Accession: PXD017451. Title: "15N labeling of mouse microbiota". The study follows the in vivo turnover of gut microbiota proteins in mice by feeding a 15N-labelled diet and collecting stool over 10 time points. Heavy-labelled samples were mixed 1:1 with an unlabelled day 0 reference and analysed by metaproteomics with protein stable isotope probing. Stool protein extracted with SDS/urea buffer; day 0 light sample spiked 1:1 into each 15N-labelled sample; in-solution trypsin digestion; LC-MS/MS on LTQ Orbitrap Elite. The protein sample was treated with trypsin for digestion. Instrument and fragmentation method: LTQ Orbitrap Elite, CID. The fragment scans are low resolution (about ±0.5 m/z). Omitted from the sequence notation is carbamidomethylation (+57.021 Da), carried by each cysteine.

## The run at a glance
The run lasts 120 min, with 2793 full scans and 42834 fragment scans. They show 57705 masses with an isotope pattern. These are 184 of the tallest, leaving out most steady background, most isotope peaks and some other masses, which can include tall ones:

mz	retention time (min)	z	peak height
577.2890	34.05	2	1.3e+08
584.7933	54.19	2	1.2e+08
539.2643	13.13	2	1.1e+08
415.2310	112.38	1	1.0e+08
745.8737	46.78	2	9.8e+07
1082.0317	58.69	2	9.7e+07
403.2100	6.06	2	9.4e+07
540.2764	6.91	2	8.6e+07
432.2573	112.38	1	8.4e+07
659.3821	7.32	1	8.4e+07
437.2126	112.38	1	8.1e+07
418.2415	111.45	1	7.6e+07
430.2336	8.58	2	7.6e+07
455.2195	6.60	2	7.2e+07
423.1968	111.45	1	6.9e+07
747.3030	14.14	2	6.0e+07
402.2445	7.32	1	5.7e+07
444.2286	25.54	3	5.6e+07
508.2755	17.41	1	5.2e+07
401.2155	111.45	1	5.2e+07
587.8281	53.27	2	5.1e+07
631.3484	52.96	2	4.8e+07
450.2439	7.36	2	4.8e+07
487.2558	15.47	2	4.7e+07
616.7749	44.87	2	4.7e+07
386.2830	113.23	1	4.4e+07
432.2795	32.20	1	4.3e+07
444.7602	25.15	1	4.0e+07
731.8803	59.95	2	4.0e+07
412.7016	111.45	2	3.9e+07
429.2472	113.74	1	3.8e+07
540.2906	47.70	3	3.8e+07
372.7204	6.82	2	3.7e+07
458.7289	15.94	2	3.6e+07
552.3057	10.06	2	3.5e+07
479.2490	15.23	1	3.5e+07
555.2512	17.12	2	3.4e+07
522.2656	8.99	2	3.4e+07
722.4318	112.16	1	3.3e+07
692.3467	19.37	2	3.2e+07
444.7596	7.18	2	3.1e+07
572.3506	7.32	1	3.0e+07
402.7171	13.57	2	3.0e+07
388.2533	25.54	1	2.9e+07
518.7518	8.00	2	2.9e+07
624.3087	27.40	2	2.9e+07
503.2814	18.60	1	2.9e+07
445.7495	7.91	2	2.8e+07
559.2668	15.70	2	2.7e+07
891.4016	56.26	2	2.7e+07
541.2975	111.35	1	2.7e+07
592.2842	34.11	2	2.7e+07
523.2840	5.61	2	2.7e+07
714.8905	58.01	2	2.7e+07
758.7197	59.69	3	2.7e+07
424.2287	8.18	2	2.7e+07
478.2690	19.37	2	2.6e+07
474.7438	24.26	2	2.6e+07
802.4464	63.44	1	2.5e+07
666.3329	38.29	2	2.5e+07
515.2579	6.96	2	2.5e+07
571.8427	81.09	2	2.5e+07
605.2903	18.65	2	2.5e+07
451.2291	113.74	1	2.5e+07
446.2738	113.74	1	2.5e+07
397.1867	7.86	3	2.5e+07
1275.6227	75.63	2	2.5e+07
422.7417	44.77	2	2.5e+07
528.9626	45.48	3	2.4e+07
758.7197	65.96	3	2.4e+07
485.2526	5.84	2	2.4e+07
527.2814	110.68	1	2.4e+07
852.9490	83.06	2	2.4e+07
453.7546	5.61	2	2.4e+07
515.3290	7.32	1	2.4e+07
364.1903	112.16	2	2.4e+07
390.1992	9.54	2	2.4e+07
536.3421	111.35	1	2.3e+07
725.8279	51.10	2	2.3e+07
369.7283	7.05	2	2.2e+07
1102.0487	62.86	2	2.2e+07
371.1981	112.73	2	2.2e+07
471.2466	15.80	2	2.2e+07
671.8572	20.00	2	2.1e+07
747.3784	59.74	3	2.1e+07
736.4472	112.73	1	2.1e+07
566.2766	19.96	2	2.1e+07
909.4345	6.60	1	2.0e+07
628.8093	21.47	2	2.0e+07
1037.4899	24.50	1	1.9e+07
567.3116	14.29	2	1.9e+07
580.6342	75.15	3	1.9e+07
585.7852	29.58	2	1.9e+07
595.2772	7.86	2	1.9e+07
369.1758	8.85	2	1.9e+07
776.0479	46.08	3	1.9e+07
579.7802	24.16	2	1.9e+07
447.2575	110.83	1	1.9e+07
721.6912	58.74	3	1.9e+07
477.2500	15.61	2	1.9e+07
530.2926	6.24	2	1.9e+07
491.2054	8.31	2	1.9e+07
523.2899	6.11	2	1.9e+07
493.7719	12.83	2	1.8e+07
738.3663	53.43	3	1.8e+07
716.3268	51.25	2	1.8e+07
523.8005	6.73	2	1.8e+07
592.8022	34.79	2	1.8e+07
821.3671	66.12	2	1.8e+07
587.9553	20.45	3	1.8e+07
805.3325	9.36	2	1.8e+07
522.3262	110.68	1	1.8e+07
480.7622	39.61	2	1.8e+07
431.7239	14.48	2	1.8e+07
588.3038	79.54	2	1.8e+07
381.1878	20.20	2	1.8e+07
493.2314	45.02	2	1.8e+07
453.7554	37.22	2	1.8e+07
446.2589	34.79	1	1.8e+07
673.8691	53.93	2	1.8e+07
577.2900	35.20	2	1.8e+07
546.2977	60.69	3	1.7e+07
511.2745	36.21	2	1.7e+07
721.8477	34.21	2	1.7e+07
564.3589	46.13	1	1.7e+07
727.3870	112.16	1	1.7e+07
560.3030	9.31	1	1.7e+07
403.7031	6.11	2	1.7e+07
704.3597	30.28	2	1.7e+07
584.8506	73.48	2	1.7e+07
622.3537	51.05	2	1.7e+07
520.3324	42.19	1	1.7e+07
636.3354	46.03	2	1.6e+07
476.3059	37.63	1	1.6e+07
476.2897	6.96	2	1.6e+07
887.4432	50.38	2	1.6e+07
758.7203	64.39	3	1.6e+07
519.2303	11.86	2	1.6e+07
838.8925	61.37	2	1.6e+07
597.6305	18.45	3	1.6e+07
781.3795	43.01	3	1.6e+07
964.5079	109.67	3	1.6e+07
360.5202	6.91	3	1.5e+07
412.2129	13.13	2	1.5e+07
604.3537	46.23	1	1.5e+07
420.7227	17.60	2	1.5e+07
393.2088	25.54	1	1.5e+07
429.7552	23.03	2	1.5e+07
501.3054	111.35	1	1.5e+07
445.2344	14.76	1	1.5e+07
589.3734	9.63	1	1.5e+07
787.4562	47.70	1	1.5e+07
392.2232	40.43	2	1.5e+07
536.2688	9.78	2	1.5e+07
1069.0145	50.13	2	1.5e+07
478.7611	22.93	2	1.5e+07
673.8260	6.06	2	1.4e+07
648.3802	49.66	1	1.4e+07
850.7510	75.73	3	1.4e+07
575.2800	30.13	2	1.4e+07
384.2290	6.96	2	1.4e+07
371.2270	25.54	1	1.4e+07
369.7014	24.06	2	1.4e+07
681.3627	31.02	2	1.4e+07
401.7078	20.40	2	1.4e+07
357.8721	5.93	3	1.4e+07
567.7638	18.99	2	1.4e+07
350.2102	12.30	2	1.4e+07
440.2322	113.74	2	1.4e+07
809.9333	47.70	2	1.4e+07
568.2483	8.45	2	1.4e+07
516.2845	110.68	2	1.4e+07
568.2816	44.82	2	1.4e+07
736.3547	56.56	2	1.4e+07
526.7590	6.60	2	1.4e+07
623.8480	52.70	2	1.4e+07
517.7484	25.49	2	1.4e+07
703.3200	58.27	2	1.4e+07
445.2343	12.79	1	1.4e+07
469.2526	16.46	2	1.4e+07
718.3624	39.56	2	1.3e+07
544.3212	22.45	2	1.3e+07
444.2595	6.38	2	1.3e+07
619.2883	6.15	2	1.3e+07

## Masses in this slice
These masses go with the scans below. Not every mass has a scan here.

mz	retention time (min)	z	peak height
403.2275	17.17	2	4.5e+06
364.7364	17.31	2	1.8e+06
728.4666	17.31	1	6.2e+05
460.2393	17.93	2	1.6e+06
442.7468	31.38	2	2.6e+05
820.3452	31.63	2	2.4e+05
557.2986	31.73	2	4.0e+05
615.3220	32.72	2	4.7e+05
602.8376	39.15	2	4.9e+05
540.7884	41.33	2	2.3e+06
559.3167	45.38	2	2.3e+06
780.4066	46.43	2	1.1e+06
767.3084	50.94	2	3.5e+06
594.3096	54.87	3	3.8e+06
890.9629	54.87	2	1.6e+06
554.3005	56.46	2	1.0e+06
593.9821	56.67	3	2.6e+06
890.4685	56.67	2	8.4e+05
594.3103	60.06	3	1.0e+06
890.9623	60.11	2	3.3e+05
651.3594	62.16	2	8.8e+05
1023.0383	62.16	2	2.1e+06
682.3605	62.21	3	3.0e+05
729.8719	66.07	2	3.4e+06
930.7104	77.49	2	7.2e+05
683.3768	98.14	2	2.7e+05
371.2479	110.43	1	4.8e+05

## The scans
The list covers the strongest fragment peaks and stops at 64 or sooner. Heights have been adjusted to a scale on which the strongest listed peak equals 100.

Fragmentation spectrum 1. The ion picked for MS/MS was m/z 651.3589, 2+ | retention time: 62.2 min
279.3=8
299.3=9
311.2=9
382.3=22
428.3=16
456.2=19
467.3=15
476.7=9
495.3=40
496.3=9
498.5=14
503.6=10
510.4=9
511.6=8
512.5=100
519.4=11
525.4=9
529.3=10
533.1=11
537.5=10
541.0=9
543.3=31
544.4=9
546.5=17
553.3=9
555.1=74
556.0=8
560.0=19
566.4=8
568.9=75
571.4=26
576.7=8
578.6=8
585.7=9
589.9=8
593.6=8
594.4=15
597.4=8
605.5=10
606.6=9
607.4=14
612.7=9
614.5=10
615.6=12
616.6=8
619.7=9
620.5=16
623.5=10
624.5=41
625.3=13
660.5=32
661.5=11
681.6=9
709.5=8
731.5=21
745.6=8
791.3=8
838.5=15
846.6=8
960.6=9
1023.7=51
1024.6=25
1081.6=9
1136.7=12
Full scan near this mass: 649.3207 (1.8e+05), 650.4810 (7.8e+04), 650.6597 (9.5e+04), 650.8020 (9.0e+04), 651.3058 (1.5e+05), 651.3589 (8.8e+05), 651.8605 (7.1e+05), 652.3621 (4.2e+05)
Sequence: VDKIDAPVNAIF [0.99]
Fragment matches: 279.3 y2; 660.5 y6; 731.5 y7; 846.6 y8; 456.2 b4; 571.4 b5; 838.5 b8; 1023.7 b10; 512.5 b10²⁺; 1136.7 b11; 568.9 b11²⁺; 553.3 b5-H2O; 624.5 b6-H2O; 428.3 a4; 543.3 a5; 661.5 y6 M+1; 1024.6 b10 M+1

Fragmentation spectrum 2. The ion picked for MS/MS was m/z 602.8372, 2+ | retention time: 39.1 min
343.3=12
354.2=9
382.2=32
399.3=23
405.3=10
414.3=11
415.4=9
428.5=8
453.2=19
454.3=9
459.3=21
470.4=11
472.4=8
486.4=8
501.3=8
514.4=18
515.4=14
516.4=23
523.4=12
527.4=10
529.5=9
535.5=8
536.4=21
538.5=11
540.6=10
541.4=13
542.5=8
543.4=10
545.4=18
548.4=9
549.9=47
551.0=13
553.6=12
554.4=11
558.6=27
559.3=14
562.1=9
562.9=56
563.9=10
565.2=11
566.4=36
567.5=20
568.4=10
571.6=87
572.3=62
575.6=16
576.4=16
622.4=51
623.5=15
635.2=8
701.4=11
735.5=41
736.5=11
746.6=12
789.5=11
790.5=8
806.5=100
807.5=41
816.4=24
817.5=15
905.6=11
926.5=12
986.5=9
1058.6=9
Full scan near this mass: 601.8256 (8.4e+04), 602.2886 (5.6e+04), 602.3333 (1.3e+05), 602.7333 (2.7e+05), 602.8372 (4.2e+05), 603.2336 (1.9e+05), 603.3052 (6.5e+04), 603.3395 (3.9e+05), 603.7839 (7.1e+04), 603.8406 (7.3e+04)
Sequence: GAGNVAIYAIQK [0.99]
Fragment matches: 459.3 y4; 622.4 y5; 735.5 y6; 806.5 y7; 905.6 y8; 399.3 b5; 1058.6 b11; 382.2 b5-NH3; 566.4 b7-NH3; 453.2 b6-NH3 or y8²⁺; 789.5 y7-NH3 or a9; 623.5 y5 M+1; 736.5 y6 M+1; 807.5 y7 M+1

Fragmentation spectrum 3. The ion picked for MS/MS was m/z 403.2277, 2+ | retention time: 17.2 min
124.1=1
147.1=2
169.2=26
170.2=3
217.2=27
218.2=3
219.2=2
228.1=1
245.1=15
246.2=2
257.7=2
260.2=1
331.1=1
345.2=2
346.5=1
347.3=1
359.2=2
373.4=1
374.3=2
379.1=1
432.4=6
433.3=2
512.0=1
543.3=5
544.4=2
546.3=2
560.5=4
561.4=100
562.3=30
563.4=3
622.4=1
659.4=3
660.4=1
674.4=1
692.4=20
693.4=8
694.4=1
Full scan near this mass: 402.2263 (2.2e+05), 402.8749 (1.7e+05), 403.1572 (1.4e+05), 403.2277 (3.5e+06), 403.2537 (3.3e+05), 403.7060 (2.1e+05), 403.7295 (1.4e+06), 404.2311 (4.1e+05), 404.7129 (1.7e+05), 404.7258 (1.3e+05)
Sequence: LMETAIK [0.99]
Fragment matches: 432.4 y4; 561.4 y5; 692.4 y6; 245.1 b2; 659.4 b6; 543.3 y5-H2O; 217.2 a2; 433.3 y4 M+1; 562.3 y5 M+1; 660.4 b6 M+1; 693.4 y6 M+1

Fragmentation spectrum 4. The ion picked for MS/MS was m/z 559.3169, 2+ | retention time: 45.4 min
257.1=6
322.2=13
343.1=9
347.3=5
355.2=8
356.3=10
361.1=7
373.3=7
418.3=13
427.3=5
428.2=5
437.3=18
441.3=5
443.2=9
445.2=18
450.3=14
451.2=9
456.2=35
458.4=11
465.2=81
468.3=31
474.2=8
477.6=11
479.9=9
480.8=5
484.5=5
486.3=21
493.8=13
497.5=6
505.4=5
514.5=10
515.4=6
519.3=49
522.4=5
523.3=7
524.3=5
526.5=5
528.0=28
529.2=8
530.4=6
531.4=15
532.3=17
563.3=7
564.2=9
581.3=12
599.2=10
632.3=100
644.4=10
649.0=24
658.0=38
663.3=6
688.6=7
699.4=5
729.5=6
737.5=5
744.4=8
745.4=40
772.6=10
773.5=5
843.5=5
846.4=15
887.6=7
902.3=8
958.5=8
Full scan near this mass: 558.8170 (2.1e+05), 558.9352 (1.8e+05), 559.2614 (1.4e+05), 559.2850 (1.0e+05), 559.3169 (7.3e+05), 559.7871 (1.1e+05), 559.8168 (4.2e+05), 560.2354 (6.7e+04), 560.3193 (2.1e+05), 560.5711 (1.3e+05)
Sequence: LGTTIIYVTH [0.99]
Fragment matches: 257.1 y2; 356.3 y3; 519.3 y4; 632.3 y5; 745.4 y6; 846.4 y7; 474.2 y8²⁺; 486.3 b5; 465.2 y8-H2O²⁺; 355.2 b4-H2O; 468.3 b5-H2O; 581.3 b6-H2O; 744.4 b7-H2O; 843.5 b8-H2O

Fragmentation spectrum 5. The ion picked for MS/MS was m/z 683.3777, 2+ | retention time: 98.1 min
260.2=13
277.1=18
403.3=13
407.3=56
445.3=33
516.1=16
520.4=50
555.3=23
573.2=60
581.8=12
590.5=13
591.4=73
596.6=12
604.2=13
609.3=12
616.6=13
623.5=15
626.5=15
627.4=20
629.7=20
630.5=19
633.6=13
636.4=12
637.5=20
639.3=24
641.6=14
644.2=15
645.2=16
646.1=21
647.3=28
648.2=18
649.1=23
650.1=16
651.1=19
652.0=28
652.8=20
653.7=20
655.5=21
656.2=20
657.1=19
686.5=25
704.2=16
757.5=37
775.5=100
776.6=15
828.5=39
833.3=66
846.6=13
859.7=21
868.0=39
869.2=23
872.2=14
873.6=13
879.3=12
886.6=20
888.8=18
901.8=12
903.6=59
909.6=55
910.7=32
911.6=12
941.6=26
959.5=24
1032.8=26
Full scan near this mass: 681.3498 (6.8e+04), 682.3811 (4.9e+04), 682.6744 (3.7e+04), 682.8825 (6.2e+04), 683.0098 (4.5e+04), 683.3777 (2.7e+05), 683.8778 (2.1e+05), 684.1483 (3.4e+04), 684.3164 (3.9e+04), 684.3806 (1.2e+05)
Sequence: EGFEQIAALFLK [0.99]
Fragment matches: 260.2 y2; 407.3 y3; 520.4 y4; 591.4 y5; 775.5 y7; 903.6 y8; 1032.8 y9; 590.5 y10²⁺; 846.6 b8; 959.5 b9; 886.6 y8-NH3; 445.3 b4-H2O; 686.5 b6-H2O; 828.5 b8-H2O; 776.6 y7 M+1

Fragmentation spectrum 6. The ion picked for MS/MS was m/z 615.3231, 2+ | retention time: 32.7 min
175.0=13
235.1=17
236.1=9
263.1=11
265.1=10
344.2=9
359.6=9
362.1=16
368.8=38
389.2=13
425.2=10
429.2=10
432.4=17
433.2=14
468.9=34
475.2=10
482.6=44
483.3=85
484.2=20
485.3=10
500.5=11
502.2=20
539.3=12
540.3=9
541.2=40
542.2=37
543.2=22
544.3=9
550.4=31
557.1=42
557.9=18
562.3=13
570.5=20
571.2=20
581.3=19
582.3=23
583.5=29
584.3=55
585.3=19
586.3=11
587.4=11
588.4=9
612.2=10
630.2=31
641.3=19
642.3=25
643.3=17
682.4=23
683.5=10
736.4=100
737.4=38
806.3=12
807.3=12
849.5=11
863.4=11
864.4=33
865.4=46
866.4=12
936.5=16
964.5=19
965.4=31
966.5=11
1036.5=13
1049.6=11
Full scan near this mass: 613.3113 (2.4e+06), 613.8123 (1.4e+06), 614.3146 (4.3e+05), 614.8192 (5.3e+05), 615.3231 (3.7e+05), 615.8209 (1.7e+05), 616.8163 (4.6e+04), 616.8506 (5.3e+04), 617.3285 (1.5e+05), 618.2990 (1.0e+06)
Sequence: EYSIHPIVDR picked at isotope +1 [0.99]
Fragment matches: 175.0 y1; 389.2 y3; 502.2 y4; 736.4 y6; 368.8 y6²⁺; 849.5 y7; 425.2 y7²⁺; 936.5 y8; 468.9 y8²⁺; 550.4 y9²⁺; 630.2 b5; 581.3 y5-H2O; 582.3 y5-NH3; 362.1 b3-H2O; 475.2 b4-H2O; 612.2 b5-H2O; 1036.5 b9-H2O; 265.1 a2; 737.4 y6 M+1

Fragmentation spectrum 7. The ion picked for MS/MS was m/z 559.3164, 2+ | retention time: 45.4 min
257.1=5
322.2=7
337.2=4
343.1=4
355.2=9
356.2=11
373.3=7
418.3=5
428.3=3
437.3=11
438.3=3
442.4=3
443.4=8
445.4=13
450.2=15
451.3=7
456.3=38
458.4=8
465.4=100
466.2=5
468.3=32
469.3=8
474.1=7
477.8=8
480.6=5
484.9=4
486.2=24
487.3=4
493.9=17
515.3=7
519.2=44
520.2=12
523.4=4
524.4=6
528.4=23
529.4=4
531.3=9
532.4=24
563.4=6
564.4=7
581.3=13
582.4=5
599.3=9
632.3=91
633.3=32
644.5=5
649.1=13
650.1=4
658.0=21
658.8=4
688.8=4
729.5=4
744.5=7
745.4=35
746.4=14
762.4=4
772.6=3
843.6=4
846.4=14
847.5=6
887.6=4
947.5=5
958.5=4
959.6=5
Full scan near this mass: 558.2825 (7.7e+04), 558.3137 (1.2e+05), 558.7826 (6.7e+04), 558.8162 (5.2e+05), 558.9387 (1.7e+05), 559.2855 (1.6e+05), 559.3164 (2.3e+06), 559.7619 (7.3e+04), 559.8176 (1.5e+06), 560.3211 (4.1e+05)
Same precursor as scan 4 and at about the same time. Recurring here: scan 4's b5, y2, y3, y4, y5, y6 and y7.
Sequence: LGTTIIYVTH [0.99]
Fragment matches: 257.1 y2; 356.2 y3; 519.2 y4; 632.3 y5; 745.4 y6; 846.4 y7; 947.5 y8; 486.2 b5; 599.3 b6; 762.4 b7; 465.4 y8-H2O²⁺; 493.9 y9-H2O²⁺; 355.2 b4-H2O; 468.3 b5-H2O; 581.3 b6-H2O; 744.5 b7-H2O; 469.3 b5-H2O M+1; 487.3 b5 M+1; 520.2 y4 M+1; 582.4 b6-H2O M+1; 633.3 y5 M+1; 746.4 y6 M+1; 847.5 y7 M+1

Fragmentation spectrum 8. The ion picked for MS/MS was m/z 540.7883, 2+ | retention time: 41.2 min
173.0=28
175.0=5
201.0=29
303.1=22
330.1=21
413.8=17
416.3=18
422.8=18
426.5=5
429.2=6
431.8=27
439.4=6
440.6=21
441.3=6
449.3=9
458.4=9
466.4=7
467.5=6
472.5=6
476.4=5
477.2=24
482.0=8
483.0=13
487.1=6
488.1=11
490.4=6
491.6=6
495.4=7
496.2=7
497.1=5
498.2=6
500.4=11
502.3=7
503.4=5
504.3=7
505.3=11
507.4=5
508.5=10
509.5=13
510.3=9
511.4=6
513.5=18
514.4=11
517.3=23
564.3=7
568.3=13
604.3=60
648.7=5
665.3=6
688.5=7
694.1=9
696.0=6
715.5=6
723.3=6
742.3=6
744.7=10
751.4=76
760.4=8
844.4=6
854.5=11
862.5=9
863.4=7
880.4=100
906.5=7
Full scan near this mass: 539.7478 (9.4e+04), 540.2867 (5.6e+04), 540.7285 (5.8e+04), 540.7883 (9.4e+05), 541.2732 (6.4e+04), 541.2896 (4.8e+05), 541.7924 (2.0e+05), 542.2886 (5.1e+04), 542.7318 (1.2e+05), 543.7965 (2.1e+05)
Sequence: SIEFSTLQR [0.99]
Fragment matches: 175.0 y1; 303.1 y2; 416.3 y3; 517.3 y4; 604.3 y5; 751.4 y6; 880.4 y7; 440.6 y7²⁺; 201.0 b2; 330.1 b3; 477.2 b4; 564.3 b5; 665.3 b6; 906.5 b8; 431.8 y7-H2O²⁺; 760.4 b7-H2O; 173.0 a2

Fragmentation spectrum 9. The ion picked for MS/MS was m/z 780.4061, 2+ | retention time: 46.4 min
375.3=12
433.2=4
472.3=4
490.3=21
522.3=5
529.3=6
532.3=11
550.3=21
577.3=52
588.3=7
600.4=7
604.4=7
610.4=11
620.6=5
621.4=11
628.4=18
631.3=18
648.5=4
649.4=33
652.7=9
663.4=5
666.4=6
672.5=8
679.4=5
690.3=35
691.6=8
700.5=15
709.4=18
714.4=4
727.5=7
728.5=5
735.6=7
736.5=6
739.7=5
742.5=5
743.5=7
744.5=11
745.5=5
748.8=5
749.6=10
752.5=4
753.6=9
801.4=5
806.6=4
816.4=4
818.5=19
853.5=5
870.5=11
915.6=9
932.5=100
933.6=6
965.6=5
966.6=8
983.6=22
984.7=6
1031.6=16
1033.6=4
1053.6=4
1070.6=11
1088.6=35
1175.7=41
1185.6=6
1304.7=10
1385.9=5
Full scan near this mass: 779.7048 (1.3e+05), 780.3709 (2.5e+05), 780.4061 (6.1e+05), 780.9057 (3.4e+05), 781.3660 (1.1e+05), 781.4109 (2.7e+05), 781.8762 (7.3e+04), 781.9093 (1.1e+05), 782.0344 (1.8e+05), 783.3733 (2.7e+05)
Sequence: AALESGVNQLSDTVR [0.99]
Fragment matches: 375.3 y3; 490.3 y4; 577.3 y5; 690.3 y6; 818.5 y7; 932.5 y8; 1031.6 y9; 1088.6 y10; 1175.7 y11; 588.3 y11²⁺; 1304.7 y12; 709.4 y13²⁺; 529.3 b6; 628.4 b7; 742.5 b8; 870.5 b9; 983.6 b10; 1070.6 b11; 1185.6 b12; 1385.9 b14; 801.4 y7-NH3; 915.6 y8-NH3; 700.5 y13-H2O²⁺; 610.4 b7-H2O; 853.5 b9-NH3; 965.6 b10-H2O; 966.6 b10-NH3; 1053.6 b11-NH3; 600.4 a7; 933.6 y8 M+1; 984.7 b10 M+1

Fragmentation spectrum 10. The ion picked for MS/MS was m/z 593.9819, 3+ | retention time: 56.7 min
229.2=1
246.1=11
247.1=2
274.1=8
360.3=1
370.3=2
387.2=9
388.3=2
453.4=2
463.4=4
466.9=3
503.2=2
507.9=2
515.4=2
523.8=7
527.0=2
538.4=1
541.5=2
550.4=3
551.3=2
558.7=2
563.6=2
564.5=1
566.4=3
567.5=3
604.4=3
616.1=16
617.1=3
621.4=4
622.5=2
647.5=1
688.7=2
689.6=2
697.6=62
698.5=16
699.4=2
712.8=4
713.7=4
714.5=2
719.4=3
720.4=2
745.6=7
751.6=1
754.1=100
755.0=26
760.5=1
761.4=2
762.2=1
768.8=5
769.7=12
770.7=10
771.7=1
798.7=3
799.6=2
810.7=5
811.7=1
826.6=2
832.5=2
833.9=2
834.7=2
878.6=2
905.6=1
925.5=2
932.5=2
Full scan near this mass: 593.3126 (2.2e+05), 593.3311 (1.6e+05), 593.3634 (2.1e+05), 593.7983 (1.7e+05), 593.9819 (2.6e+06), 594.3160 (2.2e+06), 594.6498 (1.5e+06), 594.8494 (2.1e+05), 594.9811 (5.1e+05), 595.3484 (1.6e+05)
Sequence: CLLYALNGGVDEVTKK [0.99]
Fragment matches: 604.4 y5; 719.4 y6; 932.5 y9; 466.9 y9²⁺; 523.8 y10²⁺; 616.1 y12²⁺; 697.6 y13²⁺; 754.1 y14²⁺; 810.7 y15²⁺; 274.1 b2; 387.2 b3; 550.4 b4; 621.4 b5; 246.1 a2; 388.3 b3 M+1; 622.5 b5 M+1

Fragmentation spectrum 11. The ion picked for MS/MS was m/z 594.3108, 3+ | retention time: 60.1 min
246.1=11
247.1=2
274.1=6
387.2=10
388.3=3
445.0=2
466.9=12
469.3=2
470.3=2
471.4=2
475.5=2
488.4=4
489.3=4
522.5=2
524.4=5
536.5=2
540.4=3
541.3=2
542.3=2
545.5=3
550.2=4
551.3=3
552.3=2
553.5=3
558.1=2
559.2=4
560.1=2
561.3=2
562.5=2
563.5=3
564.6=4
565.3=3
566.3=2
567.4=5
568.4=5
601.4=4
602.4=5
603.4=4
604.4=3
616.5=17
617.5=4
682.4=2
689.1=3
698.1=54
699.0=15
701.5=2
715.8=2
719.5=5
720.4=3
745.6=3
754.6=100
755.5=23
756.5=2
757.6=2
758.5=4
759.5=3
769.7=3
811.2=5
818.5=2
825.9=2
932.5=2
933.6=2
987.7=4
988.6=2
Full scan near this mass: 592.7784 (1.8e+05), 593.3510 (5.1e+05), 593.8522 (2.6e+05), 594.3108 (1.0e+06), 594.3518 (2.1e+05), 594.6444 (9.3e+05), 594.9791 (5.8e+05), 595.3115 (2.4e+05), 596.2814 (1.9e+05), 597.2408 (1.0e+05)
Relative to scan 10, the neutral mass is about 0.99 Da heavier. The peaks in common include scan 10's b3, b4, y6, y9, y9²⁺, y12²⁺, y13²⁺ and y14²⁺.
Sequence: CLLYALN[+0.9840]GGVDEVTKK [0.98]
Fragment matches: 719.5 y6; 932.5 y9; 466.9 y9²⁺; 524.4 y10²⁺; 616.5 y12²⁺; 698.1 y13²⁺; 754.6 y14²⁺; 274.1 b2; 387.2 b3; 550.2 b4; 246.1 a2; 388.3 b3 M+1; 720.4 y6 M+1; 933.6 y9 M+1

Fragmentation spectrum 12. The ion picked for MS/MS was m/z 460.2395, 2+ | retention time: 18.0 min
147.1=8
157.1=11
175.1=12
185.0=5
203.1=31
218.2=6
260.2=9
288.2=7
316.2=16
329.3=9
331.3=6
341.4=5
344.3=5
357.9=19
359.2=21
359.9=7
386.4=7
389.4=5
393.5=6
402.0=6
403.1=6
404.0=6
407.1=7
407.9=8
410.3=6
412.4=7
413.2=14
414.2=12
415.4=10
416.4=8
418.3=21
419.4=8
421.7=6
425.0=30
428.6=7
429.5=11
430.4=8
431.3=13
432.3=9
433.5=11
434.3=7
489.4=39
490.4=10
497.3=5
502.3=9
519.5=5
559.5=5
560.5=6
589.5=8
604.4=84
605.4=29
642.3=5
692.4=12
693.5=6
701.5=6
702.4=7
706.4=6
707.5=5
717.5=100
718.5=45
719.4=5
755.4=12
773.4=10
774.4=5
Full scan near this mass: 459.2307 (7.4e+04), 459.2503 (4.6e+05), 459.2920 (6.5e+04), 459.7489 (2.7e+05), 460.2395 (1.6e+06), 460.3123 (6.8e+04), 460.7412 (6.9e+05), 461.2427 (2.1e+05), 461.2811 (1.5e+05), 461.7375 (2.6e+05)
Sequence: SDLDASAIK [0.99]
Fragment matches: 147.1 y1; 260.2 y2; 331.3 y3; 418.3 y4; 489.4 y5; 604.4 y6; 717.5 y7; 359.2 y7²⁺; 203.1 b2; 316.2 b3; 431.3 b4; 502.3 b5; 773.4 b8; 185.0 b2-H2O; 413.2 b4-H2O; 642.3 b7-H2O; 755.4 b8-H2O; 175.1 a2; 288.2 a3; 419.4 y4 M+1; 490.4 y5 M+1; 605.4 y6 M+1; 718.5 y7 M+1; 774.4 b8 M+1

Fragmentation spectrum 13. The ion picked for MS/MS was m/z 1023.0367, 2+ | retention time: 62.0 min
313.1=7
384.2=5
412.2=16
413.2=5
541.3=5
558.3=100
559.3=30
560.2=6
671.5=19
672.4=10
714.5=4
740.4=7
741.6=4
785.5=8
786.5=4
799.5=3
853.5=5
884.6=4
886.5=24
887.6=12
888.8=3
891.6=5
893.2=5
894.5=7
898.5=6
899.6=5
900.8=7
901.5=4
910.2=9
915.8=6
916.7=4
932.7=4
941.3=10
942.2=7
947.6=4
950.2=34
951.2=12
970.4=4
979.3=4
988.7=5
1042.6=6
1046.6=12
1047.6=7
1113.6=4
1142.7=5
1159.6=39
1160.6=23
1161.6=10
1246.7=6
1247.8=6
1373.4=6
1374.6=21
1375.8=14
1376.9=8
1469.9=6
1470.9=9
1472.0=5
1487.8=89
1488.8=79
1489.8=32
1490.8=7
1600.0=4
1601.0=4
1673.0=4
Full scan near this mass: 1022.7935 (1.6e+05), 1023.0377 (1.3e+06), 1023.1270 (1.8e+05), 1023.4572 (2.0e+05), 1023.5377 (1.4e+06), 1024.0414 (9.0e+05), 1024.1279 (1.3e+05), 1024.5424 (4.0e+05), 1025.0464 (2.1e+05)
Sequence: NFLAGSKDNVISQIPSQVQ [0.99]
Fragment matches: 558.3 y5; 671.5 y6; 799.5 y7; 886.5 y8; 1600.0 y15; 947.6 b9; 1046.6 b10; 1159.6 b11; 1246.7 b12; 1374.6 b13; 1487.8 b14; 950.2 b18²⁺; 541.3 y5-NH3; 1142.7 b11-NH3; 1469.9 b14-H2O; 1470.9 b14-NH3; 559.3 y5 M+1; 672.4 y6 M+1; 887.6 y8 M+1; 1047.6 b10 M+1; 1160.6 b11 M+1; 1375.8 b13 M+1; 1472.0 b14-NH3 M+1; 1488.8 b14 M+1; 1601.0 y15 M+1

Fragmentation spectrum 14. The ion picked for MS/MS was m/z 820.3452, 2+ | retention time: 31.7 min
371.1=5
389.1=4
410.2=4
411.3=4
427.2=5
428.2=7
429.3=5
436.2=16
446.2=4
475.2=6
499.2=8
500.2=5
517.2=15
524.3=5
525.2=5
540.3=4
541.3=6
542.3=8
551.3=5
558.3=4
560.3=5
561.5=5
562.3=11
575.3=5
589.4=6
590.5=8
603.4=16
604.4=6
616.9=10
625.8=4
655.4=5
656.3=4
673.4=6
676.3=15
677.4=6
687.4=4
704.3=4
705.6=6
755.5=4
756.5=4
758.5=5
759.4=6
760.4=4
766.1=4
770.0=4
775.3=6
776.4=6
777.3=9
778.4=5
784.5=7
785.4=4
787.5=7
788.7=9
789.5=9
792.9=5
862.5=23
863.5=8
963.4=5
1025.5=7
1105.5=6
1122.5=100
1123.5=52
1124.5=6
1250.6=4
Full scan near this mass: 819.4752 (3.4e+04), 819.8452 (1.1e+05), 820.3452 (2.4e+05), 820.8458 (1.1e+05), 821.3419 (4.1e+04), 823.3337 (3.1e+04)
Sequence: GSDEQPYGENSWNR picked at isotope +1 [0.99]
Fragment matches: 475.2 y3; 562.3 y4; 676.3 y5; 862.5 y7; 1025.5 y8; 1122.5 y9; 1250.6 y10; 625.8 y10²⁺; 389.1 b4; 517.2 b5; 777.3 b7; 963.4 b9; 1105.5 y9-NH3; 616.9 y10-H2O²⁺; 371.1 b4-H2O; 499.2 b5-H2O; 677.4 y5 M+1; 778.4 b7 M+1; 863.5 y7 M+1; 1123.5 y9 M+1

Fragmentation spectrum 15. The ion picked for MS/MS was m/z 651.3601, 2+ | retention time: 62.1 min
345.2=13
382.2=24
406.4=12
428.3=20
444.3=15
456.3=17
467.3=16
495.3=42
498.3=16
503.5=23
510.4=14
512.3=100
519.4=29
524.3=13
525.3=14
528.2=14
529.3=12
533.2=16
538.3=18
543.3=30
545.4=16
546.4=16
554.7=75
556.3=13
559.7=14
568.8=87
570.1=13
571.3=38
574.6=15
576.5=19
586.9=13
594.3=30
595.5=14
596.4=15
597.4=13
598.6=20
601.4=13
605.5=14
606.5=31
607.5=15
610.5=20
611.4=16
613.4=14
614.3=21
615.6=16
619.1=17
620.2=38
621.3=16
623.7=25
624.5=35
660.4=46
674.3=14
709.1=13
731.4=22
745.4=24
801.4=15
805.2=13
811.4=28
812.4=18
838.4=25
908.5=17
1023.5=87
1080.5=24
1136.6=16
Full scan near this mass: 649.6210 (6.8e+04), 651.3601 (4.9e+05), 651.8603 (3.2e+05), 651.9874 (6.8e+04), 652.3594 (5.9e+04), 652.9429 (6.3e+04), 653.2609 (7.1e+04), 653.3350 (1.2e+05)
Same precursor as scan 1 and at about the same time. Shared peaks include scan 1's b5, b8, b10, b10²⁺, b11, b11²⁺, y6 and y7.
Sequence: VDKIDAPVNAIF [0.99]
Fragment matches: 660.4 y6; 731.4 y7; 456.3 b4; 571.3 b5; 838.4 b8; 1023.5 b10; 512.3 b10²⁺; 1136.6 b11; 568.8 b11²⁺; 428.3 a4; 543.3 a5

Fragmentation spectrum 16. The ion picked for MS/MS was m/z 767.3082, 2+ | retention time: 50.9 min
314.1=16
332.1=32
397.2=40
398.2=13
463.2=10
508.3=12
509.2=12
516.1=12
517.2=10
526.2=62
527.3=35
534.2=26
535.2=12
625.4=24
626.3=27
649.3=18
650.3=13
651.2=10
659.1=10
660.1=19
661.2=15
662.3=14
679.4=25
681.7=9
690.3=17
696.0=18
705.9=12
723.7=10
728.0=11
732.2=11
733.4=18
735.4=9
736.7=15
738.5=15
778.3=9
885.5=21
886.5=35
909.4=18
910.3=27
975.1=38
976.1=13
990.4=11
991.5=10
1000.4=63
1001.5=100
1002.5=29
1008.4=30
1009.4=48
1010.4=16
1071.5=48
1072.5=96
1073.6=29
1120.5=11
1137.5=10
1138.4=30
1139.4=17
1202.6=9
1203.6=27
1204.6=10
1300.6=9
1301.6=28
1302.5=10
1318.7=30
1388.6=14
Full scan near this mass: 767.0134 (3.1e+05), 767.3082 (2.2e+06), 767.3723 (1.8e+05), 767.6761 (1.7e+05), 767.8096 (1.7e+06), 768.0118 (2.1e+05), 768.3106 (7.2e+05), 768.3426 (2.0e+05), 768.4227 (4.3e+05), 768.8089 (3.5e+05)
Sequence: DTDMADEMVQ[+0.9840]YSK [0.99]
Fragment matches: 397.2 y3; 526.2 y4; 625.4 y5; 885.5 y7; 1000.4 y8; 1071.5 y9; 1202.6 y10; 332.1 b3; 463.2 b4; 534.2 b5; 649.3 b6; 778.3 b7; 909.4 b8; 1008.4 b9; 1137.5 b10; 508.3 y4-H2O; 314.1 b3-H2O; 516.1 b5-H2O; 990.4 b9-H2O; 1120.5 b10-NH3; 1300.6 b11 or y11-NH3; 398.2 y3 M+1; 535.2 b5 M+1

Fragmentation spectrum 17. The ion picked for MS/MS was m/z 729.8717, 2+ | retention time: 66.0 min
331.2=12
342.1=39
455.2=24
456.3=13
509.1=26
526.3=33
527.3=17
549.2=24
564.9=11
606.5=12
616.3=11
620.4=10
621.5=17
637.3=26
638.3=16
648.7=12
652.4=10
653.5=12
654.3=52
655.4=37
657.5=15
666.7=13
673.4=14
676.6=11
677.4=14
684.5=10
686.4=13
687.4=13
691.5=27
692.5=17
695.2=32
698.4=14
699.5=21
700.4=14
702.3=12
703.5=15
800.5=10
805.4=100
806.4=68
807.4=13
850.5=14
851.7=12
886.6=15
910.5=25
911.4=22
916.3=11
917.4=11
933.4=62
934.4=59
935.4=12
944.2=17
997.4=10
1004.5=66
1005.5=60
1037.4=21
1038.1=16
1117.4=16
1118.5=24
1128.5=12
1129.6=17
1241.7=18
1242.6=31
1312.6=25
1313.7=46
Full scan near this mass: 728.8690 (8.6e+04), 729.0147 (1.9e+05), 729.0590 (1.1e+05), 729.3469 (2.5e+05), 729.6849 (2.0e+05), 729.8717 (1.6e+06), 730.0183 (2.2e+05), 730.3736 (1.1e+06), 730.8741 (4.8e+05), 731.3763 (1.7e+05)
Sequence: NNILAQAGQSMLAQ [0.99]
Fragment matches: 331.2 y3; 549.2 y5; 677.4 y6; 805.4 y8; 933.4 y9; 1004.5 y10; 1117.4 y11; 342.1 b3; 455.2 b4; 526.3 b5; 654.3 b6; 910.5 b9; 997.4 b10; 1128.5 b11; 1241.7 b12; 1312.6 b13; 637.3 b6-NH3; 806.4 y8 M+1

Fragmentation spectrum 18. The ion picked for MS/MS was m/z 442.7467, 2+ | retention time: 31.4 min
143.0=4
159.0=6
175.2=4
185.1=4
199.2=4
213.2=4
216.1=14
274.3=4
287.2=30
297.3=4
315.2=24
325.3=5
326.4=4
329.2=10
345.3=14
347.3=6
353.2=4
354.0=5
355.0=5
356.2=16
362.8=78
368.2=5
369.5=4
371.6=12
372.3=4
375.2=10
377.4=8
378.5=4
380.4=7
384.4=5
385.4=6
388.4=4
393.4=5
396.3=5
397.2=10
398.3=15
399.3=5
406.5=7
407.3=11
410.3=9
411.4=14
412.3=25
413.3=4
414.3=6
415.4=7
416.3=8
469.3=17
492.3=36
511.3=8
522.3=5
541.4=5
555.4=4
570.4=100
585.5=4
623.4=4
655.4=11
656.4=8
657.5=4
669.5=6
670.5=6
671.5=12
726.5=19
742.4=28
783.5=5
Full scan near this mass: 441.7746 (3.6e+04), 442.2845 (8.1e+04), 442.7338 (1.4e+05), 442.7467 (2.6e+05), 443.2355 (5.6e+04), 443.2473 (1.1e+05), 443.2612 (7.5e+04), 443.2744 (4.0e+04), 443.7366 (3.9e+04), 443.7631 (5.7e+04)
Sequence: TGGVTISHL [0.99]
Fragment matches: 356.2 y3; 469.3 y4; 570.4 y5; 669.5 y6; 726.5 y7; 783.5 y8; 159.0 b2; 216.1 b3; 315.2 b4; 416.3 b5; 377.4 b8²⁺; 297.3 b4-H2O; 398.3 b5-H2O; 511.3 b6-H2O; 287.2 a4; 399.3 b5-H2O M+1

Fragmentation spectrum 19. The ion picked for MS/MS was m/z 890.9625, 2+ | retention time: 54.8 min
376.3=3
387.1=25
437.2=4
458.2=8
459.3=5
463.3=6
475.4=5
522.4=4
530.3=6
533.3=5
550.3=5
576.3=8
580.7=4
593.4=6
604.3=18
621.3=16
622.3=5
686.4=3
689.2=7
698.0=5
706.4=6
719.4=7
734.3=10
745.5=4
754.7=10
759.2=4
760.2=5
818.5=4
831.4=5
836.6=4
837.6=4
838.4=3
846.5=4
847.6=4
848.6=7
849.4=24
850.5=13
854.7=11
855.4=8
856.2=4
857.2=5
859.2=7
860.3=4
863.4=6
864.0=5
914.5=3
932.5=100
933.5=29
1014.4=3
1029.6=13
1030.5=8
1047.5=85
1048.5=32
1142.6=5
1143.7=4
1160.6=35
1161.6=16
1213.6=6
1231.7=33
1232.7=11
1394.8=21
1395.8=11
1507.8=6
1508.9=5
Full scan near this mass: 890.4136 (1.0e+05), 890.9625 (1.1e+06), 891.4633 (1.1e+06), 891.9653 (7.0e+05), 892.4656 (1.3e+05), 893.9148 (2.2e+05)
The same neutral mass as scan 11, at another charge, but 5 min earlier. Recurring here: that scan's b3, b4, y6, y9, y13²⁺ and y14²⁺.
Sequence: CLLYALN[+0.9840]GGVDEVTKK [0.99]
Fragment matches: 376.3 y3; 475.4 y4; 604.3 y5; 719.4 y6; 818.5 y7; 932.5 y9; 1047.5 y10; 1160.6 y11; 1231.7 y12; 1394.8 y13; 698.0 y13²⁺; 1507.8 y14; 754.7 y14²⁺; 387.1 b3; 550.3 b4; 621.3 b5; 734.3 b6; 849.4 b7; 914.5 y9-H2O; 1029.6 y10-H2O; 1142.6 y11-H2O; 1213.6 y12-H2O; 831.4 b7-H2O; 522.4 a4; 593.4 a5; 706.4 a6; 622.3 b5 M+1; 850.5 b7 M+1; 933.5 y9 M+1; 1030.5 y10-H2O M+1; 1048.5 y10 M+1; 1161.6 y11 M+1; 1232.7 y12 M+1; 1395.8 y13 M+1; 1508.9 y14 M+1

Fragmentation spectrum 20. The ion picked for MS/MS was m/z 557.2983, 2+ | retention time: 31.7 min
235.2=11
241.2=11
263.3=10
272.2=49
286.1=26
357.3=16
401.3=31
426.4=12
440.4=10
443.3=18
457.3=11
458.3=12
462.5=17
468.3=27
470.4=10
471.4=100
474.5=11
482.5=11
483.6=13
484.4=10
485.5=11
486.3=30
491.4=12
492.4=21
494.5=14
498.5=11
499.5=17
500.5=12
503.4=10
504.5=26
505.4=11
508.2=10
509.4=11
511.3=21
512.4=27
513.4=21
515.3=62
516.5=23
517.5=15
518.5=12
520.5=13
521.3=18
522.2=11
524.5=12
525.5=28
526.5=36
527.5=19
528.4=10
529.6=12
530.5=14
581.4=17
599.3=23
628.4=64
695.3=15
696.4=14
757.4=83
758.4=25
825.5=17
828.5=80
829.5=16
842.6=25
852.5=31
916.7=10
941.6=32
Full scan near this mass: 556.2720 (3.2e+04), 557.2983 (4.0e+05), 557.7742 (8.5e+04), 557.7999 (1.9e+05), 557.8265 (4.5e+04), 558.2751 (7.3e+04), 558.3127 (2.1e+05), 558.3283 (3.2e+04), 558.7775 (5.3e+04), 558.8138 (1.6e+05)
Sequence: TALAELNEPR [0.99]
Fragment matches: 272.2 y2; 401.3 y3; 515.3 y4; 628.4 y5; 757.4 y6; 828.5 y7; 941.6 y8; 471.4 y8²⁺; 286.1 b3; 357.3 b4; 486.3 b5; 599.3 b6; 842.6 b8; 468.3 b5-H2O; 581.4 b6-H2O; 758.4 y6 M+1; 829.5 y7 M+1

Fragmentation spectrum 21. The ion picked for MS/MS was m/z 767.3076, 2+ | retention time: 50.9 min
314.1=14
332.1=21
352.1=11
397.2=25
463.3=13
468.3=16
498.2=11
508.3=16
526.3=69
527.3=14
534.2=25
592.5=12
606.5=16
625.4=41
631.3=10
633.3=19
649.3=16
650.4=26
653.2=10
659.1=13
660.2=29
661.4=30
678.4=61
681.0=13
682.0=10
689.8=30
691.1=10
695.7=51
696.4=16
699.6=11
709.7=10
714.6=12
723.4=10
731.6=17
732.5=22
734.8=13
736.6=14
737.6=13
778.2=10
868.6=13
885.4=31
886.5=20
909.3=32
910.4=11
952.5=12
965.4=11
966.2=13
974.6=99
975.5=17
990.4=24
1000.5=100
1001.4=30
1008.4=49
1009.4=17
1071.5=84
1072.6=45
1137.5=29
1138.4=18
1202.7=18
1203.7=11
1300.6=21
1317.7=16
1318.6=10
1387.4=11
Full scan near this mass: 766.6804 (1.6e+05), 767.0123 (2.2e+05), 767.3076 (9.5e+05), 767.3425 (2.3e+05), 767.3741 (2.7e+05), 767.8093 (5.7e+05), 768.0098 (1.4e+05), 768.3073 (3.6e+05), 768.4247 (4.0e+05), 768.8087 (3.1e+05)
The same precursor as scan 16 and at about the same time. Recurring here: that scan's b9, b10, y3, y4, y5, y7, y8 and y9.
Sequence: DTDMADEMVQ[+0.9840]YSK [0.99]
Fragment matches: 397.2 y3; 526.3 y4; 625.4 y5; 885.4 y7; 1000.5 y8; 1071.5 y9; 1317.7 y11; 332.1 b3; 463.3 b4; 534.2 b5; 649.3 b6; 778.2 b7; 909.3 b8; 1008.4 b9; 1137.5 b10; 1387.4 b12; 508.3 y4-H2O; 314.1 b3-H2O; 631.3 b6-H2O; 990.4 b9-H2O; 1300.6 b11 or y11-NH3; 527.3 y4 M+1; 886.5 y7 M+1; 910.4 b8 M+1; 1001.4 y8 M+1; 1009.4 b9 M+1; 1072.6 y9 M+1; 1138.4 b10 M+1; 1318.6 y11 M+1

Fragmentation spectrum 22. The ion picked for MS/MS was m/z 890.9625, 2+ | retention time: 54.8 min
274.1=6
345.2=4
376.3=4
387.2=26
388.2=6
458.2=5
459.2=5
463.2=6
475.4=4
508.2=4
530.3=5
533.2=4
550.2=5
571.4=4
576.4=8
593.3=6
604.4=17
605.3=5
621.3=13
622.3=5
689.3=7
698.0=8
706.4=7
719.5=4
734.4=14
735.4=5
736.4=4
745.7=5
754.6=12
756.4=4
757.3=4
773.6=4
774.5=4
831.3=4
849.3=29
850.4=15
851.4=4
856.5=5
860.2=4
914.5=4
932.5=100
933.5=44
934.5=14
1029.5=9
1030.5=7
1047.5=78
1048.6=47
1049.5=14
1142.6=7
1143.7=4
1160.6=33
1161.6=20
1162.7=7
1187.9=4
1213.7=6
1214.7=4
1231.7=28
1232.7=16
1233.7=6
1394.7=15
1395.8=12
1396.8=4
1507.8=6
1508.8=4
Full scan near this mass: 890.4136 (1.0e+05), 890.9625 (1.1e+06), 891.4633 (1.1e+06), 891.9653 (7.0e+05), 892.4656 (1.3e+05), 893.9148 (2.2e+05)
The same precursor as scan 19 and at about the same time. Recurring here: scan 19's y9, y10, y11, y12, y13, y13²⁺, y14 and y14²⁺.
Sequence: CLLYALN[+0.9840]GGVDEVTKK [0.99]
Fragment matches: 376.3 y3; 475.4 y4; 604.4 y5; 719.5 y6; 932.5 y9; 1047.5 y10; 1160.6 y11; 1231.7 y12; 1394.7 y13; 698.0 y13²⁺; 1507.8 y14; 754.6 y14²⁺; 274.1 b2; 387.2 b3; 550.2 b4; 621.3 b5; 734.4 b6; 849.3 b7; 914.5 y9-H2O; 1029.5 y10-H2O; 1142.6 y11-H2O; 1213.7 y12-H2O; 533.2 b4-NH3; 831.3 b7-H2O; 593.3 a5; 706.4 a6; 388.2 b3 M+1; 605.3 y5 M+1; 622.3 b5 M+1; 735.4 b6 M+1; 850.4 b7 M+1; 933.5 y9 M+1; 1048.6 y10 M+1; 1143.7 y11-H2O M+1; 1161.6 y11 M+1; 1232.7 y12 M+1; 1395.8 y13 M+1; 1508.8 y14 M+1

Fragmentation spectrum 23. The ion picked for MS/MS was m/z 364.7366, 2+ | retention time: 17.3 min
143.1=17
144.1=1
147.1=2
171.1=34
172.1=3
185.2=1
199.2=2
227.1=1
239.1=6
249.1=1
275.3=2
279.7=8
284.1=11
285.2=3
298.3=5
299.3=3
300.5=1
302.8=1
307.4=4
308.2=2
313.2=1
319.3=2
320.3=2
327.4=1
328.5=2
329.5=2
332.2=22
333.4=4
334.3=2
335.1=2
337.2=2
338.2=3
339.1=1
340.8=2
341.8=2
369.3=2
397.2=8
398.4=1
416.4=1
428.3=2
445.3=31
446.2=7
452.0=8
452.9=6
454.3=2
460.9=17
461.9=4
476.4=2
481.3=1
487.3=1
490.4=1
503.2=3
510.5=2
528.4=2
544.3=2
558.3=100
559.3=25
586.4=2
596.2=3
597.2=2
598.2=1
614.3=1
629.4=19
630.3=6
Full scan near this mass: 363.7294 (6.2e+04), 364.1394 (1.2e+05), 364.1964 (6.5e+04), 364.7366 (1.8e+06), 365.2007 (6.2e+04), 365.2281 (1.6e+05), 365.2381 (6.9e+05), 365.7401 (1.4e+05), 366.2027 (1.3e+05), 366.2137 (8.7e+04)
Sequence: VAILGGAK [0.99]
Fragment matches: 275.3 y3; 332.2 y4; 445.3 y5; 558.3 y6; 279.7 y6²⁺; 629.4 y7; 171.1 b2; 284.1 b3; 397.2 b4; 454.3 b5; 143.1 a2; 398.4 b4 M+1; 446.2 y5 M+1; 559.3 y6 M+1; 630.3 y7 M+1

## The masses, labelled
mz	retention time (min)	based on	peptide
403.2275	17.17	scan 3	LMETAIK
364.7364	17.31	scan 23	VAILGGAK
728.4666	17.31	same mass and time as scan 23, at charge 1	VAILGGAK
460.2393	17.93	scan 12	SDLDASAIK
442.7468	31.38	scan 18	TGGVTISHL
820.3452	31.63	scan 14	GSDEQPYGENSWNR picked at isotope +1
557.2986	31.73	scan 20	TALAELNEPR
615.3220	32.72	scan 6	EYSIHPIVDR picked at isotope +1
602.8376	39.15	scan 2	GAGNVAIYAIQK
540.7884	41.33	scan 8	SIEFSTLQR
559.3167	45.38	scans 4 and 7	LGTTIIYVTH
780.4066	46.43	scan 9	AALESGVNQLSDTVR
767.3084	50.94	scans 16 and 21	DTDMADEMVQ[+0.9840]YSK
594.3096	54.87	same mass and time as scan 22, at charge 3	CLLYALN[+0.9840]GGVDEVTKK
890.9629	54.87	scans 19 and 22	CLLYALN[+0.9840]GGVDEVTKK
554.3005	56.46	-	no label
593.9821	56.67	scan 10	CLLYALNGGVDEVTKK
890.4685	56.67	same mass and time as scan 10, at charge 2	CLLYALNGGVDEVTKK
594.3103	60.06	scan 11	CLLYALN[+0.9840]GGVDEVTKK
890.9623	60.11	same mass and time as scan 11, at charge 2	CLLYALN[+0.9840]GGVDEVTKK
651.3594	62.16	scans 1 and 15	VDKIDAPVNAIF
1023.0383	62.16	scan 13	NFLAGSKDNVISQIPSQVQ
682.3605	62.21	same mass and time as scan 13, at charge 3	NFLAGSKDNVISQIPSQVQ
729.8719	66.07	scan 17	NNILAQAGQSMLAQ
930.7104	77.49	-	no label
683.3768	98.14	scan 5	EGFEQIAALFLK
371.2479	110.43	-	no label